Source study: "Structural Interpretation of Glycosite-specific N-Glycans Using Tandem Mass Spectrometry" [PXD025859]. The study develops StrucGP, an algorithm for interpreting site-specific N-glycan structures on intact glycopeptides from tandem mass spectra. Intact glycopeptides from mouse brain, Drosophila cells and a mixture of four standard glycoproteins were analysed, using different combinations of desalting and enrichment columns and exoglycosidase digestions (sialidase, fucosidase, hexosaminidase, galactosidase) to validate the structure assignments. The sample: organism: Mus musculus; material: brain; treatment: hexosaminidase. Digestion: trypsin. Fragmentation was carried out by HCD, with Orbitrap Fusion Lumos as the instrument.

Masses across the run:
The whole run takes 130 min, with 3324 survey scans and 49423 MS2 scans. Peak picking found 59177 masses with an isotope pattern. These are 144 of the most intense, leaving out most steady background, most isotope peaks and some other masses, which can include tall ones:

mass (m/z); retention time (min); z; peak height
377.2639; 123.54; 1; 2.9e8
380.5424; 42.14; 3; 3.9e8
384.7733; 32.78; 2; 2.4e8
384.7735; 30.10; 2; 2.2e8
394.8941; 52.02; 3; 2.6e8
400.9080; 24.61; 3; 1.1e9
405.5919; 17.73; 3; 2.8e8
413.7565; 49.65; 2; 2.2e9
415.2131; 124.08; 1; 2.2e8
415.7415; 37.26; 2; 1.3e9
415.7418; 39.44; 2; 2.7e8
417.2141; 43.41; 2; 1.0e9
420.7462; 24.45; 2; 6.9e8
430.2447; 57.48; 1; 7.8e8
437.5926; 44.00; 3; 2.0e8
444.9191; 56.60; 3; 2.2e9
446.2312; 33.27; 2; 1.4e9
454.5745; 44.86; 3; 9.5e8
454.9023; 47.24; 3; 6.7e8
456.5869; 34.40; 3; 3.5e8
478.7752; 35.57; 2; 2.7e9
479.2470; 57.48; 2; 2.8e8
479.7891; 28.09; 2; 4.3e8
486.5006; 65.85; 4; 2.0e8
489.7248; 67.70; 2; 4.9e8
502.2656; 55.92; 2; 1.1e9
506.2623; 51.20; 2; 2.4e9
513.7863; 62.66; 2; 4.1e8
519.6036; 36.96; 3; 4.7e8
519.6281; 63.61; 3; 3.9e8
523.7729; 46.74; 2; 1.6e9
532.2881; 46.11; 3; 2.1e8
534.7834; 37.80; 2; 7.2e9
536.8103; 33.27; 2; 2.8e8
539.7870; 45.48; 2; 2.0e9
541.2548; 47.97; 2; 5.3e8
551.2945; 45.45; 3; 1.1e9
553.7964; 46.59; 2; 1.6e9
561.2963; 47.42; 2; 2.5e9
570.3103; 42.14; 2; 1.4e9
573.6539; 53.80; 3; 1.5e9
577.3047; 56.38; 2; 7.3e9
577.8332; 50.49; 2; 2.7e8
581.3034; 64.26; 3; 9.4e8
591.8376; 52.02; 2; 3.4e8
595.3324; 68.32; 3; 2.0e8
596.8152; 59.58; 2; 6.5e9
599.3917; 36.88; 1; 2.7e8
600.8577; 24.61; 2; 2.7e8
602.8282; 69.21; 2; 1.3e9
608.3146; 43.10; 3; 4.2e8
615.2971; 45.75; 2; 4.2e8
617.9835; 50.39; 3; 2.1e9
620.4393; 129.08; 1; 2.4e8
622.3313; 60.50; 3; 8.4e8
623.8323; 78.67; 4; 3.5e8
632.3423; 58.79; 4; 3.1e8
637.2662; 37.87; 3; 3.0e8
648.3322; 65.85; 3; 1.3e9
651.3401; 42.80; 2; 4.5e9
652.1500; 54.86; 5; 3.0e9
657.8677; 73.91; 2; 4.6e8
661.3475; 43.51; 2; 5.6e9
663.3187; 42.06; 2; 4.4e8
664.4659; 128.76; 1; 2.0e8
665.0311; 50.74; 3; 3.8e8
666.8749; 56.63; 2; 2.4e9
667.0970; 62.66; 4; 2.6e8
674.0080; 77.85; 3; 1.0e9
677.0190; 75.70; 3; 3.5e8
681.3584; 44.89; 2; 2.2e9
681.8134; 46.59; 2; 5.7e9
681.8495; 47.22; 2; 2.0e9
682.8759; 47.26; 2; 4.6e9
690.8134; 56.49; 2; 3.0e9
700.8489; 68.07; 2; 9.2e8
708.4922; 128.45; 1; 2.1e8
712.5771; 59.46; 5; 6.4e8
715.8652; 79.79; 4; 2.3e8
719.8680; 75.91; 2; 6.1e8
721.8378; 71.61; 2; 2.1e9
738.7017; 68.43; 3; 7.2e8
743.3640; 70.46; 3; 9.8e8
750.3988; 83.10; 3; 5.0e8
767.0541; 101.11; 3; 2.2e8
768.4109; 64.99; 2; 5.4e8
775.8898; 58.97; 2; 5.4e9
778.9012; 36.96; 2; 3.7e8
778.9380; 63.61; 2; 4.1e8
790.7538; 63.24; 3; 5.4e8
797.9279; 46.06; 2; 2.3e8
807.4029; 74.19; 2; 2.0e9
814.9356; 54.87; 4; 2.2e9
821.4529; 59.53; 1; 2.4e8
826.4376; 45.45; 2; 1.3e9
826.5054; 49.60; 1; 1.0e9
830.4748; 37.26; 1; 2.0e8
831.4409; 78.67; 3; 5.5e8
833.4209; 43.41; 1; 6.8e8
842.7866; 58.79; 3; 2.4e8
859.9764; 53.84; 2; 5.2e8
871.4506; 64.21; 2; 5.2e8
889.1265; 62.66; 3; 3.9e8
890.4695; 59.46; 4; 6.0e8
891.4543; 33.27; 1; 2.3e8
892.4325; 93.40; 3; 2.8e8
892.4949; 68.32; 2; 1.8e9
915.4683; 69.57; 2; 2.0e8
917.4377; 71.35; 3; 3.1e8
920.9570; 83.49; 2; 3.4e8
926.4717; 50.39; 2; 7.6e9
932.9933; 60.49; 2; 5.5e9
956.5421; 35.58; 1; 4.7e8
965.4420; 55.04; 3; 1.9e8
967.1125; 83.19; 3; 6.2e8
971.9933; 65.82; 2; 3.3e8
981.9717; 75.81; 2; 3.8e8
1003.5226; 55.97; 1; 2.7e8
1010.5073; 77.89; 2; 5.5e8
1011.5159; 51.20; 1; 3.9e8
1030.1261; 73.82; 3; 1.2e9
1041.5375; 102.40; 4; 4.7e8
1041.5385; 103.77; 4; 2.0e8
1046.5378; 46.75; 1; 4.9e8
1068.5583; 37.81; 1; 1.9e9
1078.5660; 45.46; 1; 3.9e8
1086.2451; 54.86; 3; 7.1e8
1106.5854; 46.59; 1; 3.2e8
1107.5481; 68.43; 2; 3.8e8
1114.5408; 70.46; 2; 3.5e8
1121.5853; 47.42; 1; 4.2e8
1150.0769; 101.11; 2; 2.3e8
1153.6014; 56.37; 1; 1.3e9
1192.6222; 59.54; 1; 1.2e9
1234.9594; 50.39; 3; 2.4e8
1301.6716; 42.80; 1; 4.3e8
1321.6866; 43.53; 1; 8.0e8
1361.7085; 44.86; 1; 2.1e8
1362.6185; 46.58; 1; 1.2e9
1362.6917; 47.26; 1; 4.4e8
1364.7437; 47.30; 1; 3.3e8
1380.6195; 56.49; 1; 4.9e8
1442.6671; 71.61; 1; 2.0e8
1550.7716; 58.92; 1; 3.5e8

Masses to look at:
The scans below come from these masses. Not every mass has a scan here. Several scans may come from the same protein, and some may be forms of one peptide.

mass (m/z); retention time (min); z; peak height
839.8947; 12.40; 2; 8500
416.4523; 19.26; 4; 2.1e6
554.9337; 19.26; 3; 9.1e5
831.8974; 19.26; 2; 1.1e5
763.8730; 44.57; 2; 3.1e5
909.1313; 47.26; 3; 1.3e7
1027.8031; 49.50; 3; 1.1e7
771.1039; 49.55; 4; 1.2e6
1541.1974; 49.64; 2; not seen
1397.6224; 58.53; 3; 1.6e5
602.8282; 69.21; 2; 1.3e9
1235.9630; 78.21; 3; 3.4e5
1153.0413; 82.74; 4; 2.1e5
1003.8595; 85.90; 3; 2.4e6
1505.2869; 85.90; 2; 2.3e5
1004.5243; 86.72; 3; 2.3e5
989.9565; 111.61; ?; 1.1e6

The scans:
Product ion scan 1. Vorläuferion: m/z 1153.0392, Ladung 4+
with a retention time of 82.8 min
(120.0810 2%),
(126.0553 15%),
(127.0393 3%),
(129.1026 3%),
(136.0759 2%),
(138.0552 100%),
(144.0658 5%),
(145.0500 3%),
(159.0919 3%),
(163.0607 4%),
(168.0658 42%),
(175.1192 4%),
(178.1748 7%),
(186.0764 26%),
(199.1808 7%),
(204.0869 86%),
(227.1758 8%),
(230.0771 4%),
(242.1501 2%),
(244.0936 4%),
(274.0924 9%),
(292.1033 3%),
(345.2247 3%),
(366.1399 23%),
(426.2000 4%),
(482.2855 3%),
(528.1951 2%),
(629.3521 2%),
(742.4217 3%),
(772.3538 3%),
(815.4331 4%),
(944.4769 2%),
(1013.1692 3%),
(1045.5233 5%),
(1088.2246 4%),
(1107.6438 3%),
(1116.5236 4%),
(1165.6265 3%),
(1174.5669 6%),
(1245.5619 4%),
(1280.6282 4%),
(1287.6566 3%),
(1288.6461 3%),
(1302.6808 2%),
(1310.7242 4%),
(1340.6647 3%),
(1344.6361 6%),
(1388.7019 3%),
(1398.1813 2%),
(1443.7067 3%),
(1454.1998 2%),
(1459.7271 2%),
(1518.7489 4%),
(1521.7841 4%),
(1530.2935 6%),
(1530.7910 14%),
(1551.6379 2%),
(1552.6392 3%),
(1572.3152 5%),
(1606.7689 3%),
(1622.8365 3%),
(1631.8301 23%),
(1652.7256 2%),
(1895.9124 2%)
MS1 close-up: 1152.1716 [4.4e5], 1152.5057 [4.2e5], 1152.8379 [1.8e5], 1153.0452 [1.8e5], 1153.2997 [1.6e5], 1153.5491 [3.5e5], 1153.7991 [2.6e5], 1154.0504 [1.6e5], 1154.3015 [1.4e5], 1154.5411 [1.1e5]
Assignments: 120.08 imm. F, 138.06 oxonium HexNAc fragment, 144.07 oxonium HexNAc fragment, 159.09 imm. W, 168.07 oxonium HexNAc-2H2O, 175.12 y1, 186.08 oxonium HexNAc-H2O, 199.18 a2, 204.09 oxonium HexNAc, 227.18 b2, 242.15 int. LQ, 244.09 int. QD, 345.22 y3, 366.14 oxonium HexHexNAc, 482.29 y4, 528.20 oxonium Hex2HexNAc, 629.35 y5, 815.43 y6, 944.48 y7, 1045.52 y8, 1088.22 Y1^3, 1165.63 b11, 1174.57 y9, 1287.66 y10, 1302.68 b12, 1388.70 y11, 1459.73 y12, 1530.29 Y0^2, 1530.79 Y0^2 isotope, 1631.83 Y1^2
Best hit: ILLQDLSSSAHHLANATLETEWFHGLR plus an N-glycan near 1550 Da; its composition is open (confidence 90%)
From: Metabotropic glycine receptor (Gpr158, Q8C419)

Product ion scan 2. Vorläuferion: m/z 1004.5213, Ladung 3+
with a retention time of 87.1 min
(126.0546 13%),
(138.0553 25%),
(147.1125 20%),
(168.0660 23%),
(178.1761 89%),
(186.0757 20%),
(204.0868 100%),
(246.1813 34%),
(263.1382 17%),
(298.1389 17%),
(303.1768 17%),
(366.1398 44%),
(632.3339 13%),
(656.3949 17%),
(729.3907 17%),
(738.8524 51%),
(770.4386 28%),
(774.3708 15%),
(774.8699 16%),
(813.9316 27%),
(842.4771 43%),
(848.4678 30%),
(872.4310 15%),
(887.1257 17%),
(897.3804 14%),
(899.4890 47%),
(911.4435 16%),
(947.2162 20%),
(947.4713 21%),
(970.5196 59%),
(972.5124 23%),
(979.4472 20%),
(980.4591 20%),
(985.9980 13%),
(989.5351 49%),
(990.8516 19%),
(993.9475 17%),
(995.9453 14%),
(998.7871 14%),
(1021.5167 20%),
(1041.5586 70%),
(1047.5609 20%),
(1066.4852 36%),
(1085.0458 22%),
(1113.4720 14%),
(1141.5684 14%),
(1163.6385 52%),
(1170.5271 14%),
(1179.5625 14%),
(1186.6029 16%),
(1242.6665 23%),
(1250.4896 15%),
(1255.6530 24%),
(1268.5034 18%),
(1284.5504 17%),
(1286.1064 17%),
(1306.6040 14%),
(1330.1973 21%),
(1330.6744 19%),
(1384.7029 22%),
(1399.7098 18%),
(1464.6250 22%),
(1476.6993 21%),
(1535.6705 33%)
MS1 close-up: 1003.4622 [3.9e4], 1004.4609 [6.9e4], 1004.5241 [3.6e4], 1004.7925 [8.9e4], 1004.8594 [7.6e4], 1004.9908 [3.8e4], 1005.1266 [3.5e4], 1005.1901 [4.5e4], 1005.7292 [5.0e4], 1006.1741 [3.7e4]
Assignments: 147.11 y1, 246.18 y2, 298.14 int. PEA, 656.39 y6, 729.39 b7, 770.44 y7, 842.48 b8, 899.49 b9, 970.52 y9, 1041.56 y10, 1085.05 y22^2, 1141.57 y23^2, 1186.60 b12, 1255.65 y12, 1384.70 y13, 1399.71 b15
Best hit: SFQGPVLIGSAQ[+0.9840]GGVNIEDVAAENPEAIVK picked at isotope +1 (confidence 75%); else SFQGPVLIGSAQGGVN[+0.9840]IEDVAAENPEAIVK picked at isotope +1 (confidence 15%)
From: Succinate--CoA ligase [ADP-forming] subunit beta, mitochondrial (Sucla2, Q9Z2I9)

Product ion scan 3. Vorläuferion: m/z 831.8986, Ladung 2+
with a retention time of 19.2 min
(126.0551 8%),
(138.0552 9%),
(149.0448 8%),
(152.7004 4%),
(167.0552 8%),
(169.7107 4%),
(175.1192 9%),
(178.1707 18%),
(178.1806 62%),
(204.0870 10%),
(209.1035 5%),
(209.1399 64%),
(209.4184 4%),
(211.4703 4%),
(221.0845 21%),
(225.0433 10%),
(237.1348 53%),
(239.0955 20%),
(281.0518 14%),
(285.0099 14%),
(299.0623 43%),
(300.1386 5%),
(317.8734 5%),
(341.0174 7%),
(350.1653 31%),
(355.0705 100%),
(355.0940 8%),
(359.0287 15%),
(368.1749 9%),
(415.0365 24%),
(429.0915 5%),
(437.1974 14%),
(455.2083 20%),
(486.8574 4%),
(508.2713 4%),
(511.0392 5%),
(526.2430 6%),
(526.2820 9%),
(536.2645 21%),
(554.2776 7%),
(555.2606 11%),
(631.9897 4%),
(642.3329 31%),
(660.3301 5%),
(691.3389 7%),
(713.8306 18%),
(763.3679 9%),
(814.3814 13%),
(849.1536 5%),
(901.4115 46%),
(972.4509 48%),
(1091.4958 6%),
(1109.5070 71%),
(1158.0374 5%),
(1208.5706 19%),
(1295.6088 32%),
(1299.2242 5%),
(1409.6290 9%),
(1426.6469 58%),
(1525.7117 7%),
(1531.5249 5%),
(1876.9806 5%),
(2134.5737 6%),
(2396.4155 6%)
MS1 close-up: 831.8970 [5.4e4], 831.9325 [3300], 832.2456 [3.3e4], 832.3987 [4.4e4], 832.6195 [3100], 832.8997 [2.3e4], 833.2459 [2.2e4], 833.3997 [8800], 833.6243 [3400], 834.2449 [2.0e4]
Assignments: 175.12 y1, 209.10 int. HA, 209.14 a2, 237.13 b2, 350.17 b3-H2O, 368.17 b3, 437.20 b4-H2O, 455.21 b4, 526.28 a5, 536.26 b5-H2O, 554.28 b5, 555.26 y11^2, 642.33 y6, 691.34 b6, 713.83 y14^2, 763.37 y15^2, 814.38 y8, 901.41 y9, 972.45 y10, 1091.50 y11-H2O, 1109.51 y11, 1208.57 y12, 1295.61 y13, 1409.63 y14-NH3, 1426.65 y14, 1525.71 y15
Best hit: HVMSVHASGDASHTAR (confidence 99%)
From: Band 4.1-like protein 3 (Epb41l3, Q9WV92)

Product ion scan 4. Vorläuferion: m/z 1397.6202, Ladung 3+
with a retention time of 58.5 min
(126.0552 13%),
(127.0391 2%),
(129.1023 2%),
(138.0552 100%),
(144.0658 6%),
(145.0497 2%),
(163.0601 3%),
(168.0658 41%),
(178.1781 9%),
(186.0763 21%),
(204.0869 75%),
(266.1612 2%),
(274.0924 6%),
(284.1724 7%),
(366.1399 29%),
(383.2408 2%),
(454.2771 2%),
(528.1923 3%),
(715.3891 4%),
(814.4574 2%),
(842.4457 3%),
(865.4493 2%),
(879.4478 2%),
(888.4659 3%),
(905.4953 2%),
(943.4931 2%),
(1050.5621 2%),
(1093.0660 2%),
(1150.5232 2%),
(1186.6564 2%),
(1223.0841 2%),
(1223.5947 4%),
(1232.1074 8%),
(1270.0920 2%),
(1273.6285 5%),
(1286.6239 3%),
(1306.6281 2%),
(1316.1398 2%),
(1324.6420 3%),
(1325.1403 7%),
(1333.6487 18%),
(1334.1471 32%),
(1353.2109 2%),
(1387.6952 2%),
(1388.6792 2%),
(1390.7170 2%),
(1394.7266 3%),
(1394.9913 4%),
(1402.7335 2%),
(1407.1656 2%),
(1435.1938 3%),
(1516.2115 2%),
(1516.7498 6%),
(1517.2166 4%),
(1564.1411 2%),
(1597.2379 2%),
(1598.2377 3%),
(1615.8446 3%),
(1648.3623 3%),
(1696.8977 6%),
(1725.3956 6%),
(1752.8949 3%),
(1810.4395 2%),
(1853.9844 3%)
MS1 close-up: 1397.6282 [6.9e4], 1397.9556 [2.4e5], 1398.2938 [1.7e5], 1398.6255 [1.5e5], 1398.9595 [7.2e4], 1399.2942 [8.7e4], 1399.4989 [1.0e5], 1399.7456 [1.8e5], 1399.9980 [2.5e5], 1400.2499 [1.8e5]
Assignments: 129.10 y1-H2O, 138.06 oxonium HexNAc fragment, 144.07 oxonium HexNAc fragment, 168.07 oxonium HexNAc-2H2O, 186.08 oxonium HexNAc-H2O, 204.09 oxonium HexNAc, 266.16 y2-H2O, 284.17 y2, 366.14 oxonium HexHexNAc, 383.24 y3, 454.28 y4, 528.19 oxonium Hex2HexNAc, 715.39 y6, 814.46 y7, 1186.66 y11, 1232.11 Y0^2, 1333.65 Y1^2, 1334.15 Y1^2 isotope, 1402.73 y13, 1435.19 Y2^2, 1516.21 Y3^2, 1597.24 Y4^2, 1615.84 y15, 1752.89 y16
Best hit: FQNSSFHVNSETGTLVFNAVHK plus an N-glycan near 1728 Da; its composition is open (confidence 90%)
From: Junctional adhesion molecule C (Jam3, Q9D8B7)

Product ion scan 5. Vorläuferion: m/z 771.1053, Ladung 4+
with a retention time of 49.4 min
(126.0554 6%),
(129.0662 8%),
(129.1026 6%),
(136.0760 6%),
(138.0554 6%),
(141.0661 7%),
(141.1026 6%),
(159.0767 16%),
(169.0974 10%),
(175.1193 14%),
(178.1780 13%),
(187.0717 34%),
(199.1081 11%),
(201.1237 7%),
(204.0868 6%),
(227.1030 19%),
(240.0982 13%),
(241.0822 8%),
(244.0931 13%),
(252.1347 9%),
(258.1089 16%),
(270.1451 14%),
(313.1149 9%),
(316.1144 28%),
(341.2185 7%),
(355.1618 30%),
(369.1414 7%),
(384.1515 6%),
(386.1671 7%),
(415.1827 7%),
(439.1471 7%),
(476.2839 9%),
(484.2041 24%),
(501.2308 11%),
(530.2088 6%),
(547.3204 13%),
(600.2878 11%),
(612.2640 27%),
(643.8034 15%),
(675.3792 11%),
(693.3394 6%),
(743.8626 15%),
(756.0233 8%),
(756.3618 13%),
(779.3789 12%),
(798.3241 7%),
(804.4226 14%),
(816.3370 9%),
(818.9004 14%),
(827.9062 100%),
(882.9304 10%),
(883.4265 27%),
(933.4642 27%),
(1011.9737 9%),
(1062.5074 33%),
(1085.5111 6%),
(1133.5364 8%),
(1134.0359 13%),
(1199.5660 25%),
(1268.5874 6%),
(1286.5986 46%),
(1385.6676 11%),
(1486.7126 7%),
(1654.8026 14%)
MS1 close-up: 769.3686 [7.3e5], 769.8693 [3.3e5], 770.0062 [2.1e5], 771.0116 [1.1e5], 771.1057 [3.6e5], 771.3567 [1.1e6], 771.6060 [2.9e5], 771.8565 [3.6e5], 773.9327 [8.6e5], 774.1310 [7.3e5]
Assignments: 141.10 int. AP-CO, 159.08 a2, 169.10 int. AP, 175.12 y1, 187.07 b2, 199.11 int. PE-CO, 201.12 int. TV, 227.10 int. PE, 240.10 int. EQ-H2O, 244.09 int. DQ, 252.13 int. PAT-H2O, 258.11 int. EQ, 270.15 int. PAT, 316.11 b3, 355.16 int. PEQ, 386.17 int. QEQ, 415.18 b4, 476.28 y4, 484.20 int. PEQE, 530.21 b5, 547.32 y5, 600.29 y10^2, 612.26 int. PEQEQ, 643.80 y11^2, 675.38 y6, 693.34 y12^2, 743.86 y13^2, 756.02 y20^3, 756.36 y20^3 isotope, 779.38 y14^2, 798.32 b8-H2O, 804.42 y7, 816.34 b8, 818.90 y15-H2O^2, 827.91 y15^2, 882.93 y16-H2O^2, 883.43 y16-NH3^2, 933.46 y8, 1011.97 y18-NH3^2, 1062.51 y9, 1133.54 y20^2, 1134.04 y20^2 isotope, 1199.57 y10, 1268.59 y11-H2O, 1286.60 y11, 1385.67 y12, 1486.71 y13, 1654.80 y15
Best hit: GEEVDQSAPEQEQPATVSHEEEQASTIR (confidence 99%)
From: Band 4.1-like protein 3 (Epb41l3, Q9WV92)

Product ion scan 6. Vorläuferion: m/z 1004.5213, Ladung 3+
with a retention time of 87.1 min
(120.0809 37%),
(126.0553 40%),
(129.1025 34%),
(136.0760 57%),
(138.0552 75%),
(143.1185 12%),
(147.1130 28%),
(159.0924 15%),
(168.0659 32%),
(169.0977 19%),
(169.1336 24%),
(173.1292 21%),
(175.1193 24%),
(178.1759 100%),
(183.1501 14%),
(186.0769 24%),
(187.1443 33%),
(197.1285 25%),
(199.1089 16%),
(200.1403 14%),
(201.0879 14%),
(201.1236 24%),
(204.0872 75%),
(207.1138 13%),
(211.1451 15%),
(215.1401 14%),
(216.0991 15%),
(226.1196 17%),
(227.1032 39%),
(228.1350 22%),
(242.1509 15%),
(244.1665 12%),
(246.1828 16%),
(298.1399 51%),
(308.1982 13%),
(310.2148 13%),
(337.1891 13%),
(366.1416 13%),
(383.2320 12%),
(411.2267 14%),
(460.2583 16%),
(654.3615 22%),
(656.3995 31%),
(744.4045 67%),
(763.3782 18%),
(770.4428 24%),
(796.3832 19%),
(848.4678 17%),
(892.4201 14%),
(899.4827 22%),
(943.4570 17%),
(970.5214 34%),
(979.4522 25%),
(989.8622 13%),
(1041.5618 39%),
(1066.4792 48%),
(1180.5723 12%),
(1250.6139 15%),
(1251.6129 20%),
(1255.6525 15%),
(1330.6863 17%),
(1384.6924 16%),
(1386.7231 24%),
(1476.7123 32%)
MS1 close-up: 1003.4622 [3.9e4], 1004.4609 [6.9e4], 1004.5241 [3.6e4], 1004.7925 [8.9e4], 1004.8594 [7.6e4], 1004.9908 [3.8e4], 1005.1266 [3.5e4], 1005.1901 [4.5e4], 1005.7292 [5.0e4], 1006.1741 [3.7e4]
Assignments: 120.08 imm. F, 129.10 y1-H2O, 147.11 y1, 207.11 a2, 246.18 y2, 656.40 y6, 770.44 y7, 970.52 y9, 1041.56 y10, 1255.65 y12, 1384.69 y13
Best hit: SFQGPVLIGSAQGGVN[+0.9840]IEDVAAENPEAIVK picked at isotope +1 (confidence 70%); else SFQGPVLIGSAQ[+0.9840]GGVNIEDVAAENPEAIVK picked at isotope +1 (confidence 15%)
From: Succinate--CoA ligase [ADP-forming] subunit beta, mitochondrial (Sucla2, Q9Z2I9)

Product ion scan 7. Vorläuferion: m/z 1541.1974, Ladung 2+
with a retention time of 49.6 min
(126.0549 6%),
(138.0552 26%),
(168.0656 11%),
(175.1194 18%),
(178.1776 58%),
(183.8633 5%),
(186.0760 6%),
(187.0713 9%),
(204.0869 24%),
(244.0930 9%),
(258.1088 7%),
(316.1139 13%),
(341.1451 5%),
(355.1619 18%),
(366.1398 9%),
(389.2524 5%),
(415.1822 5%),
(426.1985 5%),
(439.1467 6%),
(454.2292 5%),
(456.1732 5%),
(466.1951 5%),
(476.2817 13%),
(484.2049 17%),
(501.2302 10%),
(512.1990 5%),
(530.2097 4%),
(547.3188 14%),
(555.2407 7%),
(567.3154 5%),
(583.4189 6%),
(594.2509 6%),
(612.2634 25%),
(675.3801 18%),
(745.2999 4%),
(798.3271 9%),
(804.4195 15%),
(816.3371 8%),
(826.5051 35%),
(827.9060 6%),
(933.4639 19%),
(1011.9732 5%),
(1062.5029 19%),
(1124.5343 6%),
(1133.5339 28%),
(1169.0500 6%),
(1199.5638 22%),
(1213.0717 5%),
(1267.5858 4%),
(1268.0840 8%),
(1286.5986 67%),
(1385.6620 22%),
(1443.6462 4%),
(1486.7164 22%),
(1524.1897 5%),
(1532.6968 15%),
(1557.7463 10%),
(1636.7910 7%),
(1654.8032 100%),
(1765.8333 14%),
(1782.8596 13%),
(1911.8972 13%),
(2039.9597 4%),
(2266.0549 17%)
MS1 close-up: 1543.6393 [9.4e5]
The same neutral mass as scan 5, at another charge and at about the same time. Recurring here: that scan's y9, y10, y11, y12, y13, y15, y15^2 and y20^2.
Assignments: 175.12 y1, 187.07 b2, 244.09 int. DQ, 258.11 int. EQ, 316.11 b3, 355.16 int. PEQ, 389.25 y3, 415.18 b4, 426.20 int. APEQ, 476.28 y4, 484.20 int. PEQE, 512.20 b5-H2O, 530.21 b5, 547.32 y5, 612.26 int. PEQEQ, 675.38 y6, 745.30 b7, 798.33 b8-H2O, 804.42 y7, 816.34 b8, 827.91 y15^2, 933.46 y8, 1011.97 y18-NH3^2, 1062.50 y9, 1124.53 y20-H2O^2, 1133.53 y20^2, 1169.05 y21^2, 1199.56 y10, 1267.59 y23-H2O^2, 1268.08 y23-NH3^2, 1286.60 y11, 1385.66 y12, 1486.72 y13, 1532.70 precursor-NH3^2, 1557.75 y14, 1636.79 y15-H2O, 1654.80 y15, 1765.83 y16-NH3, 1782.86 y16, 1911.90 y17, 2039.96 y18, 2266.05 y20
Best hit: GEEVDQSAPEQEQPATVSHEEEQASTIR (confidence 99%)
From: Band 4.1-like protein 3 (Epb41l3, Q9WV92)

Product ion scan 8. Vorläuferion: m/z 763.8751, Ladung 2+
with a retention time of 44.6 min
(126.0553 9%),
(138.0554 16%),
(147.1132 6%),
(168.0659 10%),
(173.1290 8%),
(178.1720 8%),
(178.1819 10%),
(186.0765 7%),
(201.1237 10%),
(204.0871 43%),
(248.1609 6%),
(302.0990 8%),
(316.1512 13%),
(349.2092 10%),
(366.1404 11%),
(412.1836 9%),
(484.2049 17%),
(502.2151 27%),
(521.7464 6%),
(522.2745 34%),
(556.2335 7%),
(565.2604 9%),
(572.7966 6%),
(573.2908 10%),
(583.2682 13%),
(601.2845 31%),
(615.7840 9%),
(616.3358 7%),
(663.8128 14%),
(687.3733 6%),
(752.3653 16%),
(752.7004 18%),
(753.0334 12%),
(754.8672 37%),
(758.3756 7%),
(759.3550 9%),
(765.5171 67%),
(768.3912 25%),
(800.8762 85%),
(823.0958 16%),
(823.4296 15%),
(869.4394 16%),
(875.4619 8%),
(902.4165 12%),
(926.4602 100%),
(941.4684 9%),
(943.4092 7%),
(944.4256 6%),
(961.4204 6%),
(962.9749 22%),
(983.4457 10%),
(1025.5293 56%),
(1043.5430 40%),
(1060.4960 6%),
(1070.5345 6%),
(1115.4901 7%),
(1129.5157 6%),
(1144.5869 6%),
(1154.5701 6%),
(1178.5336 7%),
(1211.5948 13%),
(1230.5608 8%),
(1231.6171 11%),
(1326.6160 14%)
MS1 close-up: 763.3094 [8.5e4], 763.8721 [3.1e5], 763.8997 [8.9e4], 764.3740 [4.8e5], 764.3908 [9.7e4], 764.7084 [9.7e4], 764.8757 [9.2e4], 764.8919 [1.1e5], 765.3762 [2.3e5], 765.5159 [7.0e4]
Assignments: 147.11 y1, 173.13 a2, 201.12 b2, 248.16 y2, 302.10 int. DGE, 316.15 b3, 349.21 y3, 484.20 b5-H2O, 502.22 b5, 573.29 a6, 583.27 b6-H2O, 601.28 b6, 663.81 y13^2, 754.87 precursor-H2O^2, 759.36 b8, 768.39 y7, 869.44 y8, 926.46 y9, 944.43 b10, 1025.53 y10, 1154.57 y11, 1178.53 b12, 1211.59 y12, 1326.62 y13
Best hit: SLDGEVGTGQYATTK (confidence 99%)
From: a variant or close relative of Band 4.1-like protein 3 (Epb41l3, Q9WV92)

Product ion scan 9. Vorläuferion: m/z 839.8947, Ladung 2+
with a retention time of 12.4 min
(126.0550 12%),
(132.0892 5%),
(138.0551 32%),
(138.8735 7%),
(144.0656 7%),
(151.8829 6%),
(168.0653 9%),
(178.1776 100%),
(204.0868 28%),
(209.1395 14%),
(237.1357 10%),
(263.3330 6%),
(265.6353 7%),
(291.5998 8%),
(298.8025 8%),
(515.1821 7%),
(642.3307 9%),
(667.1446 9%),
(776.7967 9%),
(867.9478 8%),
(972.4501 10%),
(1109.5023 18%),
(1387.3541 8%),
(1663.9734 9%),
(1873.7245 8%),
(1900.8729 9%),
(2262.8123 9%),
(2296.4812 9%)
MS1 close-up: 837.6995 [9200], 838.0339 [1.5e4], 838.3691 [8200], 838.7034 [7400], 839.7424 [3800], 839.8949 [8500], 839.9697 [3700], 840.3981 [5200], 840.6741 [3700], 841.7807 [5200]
Compared with scan 3, this peptide measures about 15.99 Da heavier. The peaks in common include scan 3's b2, y6, y10 and y11.
Assignments: 209.14 a2, 237.14 b2, 642.33 y6, 972.45 y10, 1109.50 y11
Best hit: HVM[+15.9949]SVHASGDASHTAR (confidence 90%)
From: Band 4.1-like protein 3 (Epb41l3, Q9WV92)

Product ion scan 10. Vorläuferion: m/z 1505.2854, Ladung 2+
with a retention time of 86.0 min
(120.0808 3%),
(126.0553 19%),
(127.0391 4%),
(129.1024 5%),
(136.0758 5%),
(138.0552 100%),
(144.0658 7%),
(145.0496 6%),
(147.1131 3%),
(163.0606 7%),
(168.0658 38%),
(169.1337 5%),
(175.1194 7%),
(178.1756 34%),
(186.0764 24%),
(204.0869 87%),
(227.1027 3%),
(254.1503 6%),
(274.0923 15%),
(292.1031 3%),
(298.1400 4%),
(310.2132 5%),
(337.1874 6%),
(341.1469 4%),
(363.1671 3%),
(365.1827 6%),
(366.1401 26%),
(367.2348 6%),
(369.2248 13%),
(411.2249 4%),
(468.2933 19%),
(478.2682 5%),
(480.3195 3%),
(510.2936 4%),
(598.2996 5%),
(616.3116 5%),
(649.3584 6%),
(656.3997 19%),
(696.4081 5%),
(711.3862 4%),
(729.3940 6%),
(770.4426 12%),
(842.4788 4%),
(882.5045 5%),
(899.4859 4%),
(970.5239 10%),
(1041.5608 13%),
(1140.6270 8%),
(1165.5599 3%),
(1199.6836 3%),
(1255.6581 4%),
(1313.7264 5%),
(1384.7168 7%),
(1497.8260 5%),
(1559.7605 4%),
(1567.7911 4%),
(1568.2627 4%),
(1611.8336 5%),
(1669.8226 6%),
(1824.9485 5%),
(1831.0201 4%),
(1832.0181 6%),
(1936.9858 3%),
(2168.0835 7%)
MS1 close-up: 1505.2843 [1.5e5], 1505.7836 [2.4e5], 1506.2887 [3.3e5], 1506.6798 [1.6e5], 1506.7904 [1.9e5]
Assignments: 120.08 imm. F, 129.10 y1-H2O, 147.11 y1, 363.17 b3, 598.30 b6-H2O, 616.31 b6, 656.40 y6, 711.39 b7-H2O, 729.39 b7, 770.44 y7, 842.48 b8, 970.52 y9, 1041.56 y10, 1140.63 y11, 1255.66 y12, 1611.83 y15, 1824.95 y18, 2168.08 y22
Best hit: SFQGPVLIGSAQGGVNIEDVAAENPEAIVK (confidence 99%)
From: Succinate--CoA ligase [ADP-forming] subunit beta, mitochondrial (Sucla2, Q9Z2I9)

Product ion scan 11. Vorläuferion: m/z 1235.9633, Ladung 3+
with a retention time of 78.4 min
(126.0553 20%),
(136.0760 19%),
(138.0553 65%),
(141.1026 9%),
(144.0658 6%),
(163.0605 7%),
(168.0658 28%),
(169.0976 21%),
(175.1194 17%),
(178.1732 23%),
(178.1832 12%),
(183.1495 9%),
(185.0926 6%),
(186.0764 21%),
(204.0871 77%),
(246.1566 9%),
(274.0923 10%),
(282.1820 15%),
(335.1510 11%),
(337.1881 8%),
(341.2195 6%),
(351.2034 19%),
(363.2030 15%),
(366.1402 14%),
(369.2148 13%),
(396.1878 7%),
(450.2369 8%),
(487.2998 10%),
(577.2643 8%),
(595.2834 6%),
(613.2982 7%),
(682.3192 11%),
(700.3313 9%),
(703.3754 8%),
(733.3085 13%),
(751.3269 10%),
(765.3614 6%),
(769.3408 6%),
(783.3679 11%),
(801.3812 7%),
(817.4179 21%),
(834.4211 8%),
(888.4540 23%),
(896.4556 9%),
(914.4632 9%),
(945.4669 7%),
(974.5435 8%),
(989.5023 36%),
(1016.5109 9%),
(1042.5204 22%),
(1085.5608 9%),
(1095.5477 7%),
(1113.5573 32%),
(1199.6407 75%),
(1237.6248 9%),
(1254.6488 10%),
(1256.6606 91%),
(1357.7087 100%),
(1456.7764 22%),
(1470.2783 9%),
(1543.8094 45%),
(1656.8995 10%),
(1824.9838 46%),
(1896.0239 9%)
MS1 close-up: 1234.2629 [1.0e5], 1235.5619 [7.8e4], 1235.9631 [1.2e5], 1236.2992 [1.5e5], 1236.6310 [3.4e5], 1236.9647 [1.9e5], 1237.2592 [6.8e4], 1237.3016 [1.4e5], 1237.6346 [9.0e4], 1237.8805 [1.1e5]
Assignments: 136.08 imm. Y, 141.10 int. PA-CO, 169.10 int. PA, 175.12 y1, 185.09 b2-H2O, 246.16 y2, 282.18 int. PAL, 363.20 int. PPPA, 369.21 int. PALS, 450.24 int. PPPAS, 487.30 y4, 577.26 b6-H2O, 613.30 int. PPPASY, 703.38 y6, 751.33 b8-H2O, 769.34 b8, 817.42 y7, 888.45 y8, 989.50 y9, 1085.56 y10-NH3, 1199.64 y11, 1256.66 y12, 1357.71 y13, 1456.78 y14, 1543.81 y15, 1656.90 y16, 1824.98 y18, 1896.02 y19
Best hit: TTAGTYSSPPPASYSTLQAPALSVTGPITANSEQIAR (confidence 90%)
From: TOM1-like protein 2 (Tom1l2, Q5SRX1)

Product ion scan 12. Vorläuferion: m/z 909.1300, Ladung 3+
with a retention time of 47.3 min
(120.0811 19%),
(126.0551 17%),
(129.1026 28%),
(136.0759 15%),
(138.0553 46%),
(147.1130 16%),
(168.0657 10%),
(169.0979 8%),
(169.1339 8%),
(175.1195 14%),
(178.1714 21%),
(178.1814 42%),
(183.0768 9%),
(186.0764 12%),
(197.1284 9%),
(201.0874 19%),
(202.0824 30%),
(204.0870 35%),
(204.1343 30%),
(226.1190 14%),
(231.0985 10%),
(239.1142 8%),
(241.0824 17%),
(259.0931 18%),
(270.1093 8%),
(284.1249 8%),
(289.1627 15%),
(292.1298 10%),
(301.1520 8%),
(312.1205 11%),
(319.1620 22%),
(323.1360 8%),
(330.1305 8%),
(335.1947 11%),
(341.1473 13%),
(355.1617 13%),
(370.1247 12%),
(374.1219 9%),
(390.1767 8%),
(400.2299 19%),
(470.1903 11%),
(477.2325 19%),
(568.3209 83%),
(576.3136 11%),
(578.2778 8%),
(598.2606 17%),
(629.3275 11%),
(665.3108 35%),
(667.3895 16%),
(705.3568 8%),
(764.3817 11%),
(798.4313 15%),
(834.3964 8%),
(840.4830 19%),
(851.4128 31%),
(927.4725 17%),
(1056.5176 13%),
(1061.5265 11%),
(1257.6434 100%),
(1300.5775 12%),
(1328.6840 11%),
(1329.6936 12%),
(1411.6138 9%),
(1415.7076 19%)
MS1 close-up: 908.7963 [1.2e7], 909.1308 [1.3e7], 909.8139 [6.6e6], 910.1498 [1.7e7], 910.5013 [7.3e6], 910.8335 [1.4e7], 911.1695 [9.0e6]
Assignments: no assignments
Best hit: unknown

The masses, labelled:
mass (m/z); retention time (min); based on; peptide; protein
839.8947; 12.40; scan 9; HVM[+15.9949]SVHASGDASHTAR; Epb41l3
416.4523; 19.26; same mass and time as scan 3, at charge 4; HVMSVHASGDASHTAR; Epb41l3
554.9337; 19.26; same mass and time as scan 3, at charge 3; HVMSVHASGDASHTAR; Epb41l3
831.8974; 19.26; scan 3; HVMSVHASGDASHTAR; Epb41l3
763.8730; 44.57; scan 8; SLDGEVGTGQYATTK; a variant or close relative of Epb41l3
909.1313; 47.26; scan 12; unassigned; -
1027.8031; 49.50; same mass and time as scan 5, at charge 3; GEEVDQSAPEQEQPATVSHEEEQASTIR; Epb41l3
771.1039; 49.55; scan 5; GEEVDQSAPEQEQPATVSHEEEQASTIR; Epb41l3
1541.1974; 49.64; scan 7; GEEVDQSAPEQEQPATVSHEEEQASTIR; Epb41l3
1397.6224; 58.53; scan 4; FQNSSFHVNSETGTLVFNAVHK with an N-glycan of about 1728 Da, composition not settled; Jam3
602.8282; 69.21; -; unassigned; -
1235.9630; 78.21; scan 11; TTAGTYSSPPPASYSTLQAPALSVTGPITANSEQIAR; Tom1l2
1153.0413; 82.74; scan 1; ILLQDLSSSAHHLANATLETEWFHGLR, glycosylated (about 1550 Da of glycan, composition uncertain); Gpr158
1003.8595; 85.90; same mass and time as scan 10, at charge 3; SFQGPVLIGSAQGGVNIEDVAAENPEAIVK; Sucla2
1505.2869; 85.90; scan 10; SFQGPVLIGSAQGGVNIEDVAAENPEAIVK; Sucla2
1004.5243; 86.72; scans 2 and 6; SFQGPVLIGSAQ[+0.9840]GGVNIEDVAAENPEAIVK picked at isotope +1 (uncertain); Sucla2
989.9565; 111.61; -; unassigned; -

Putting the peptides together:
- Scans 3, 5, 7, 8 and 9: 3 peptides of Band 4.1-like protein 3 (Epb41l3, Q9WV92) or of its close relatives.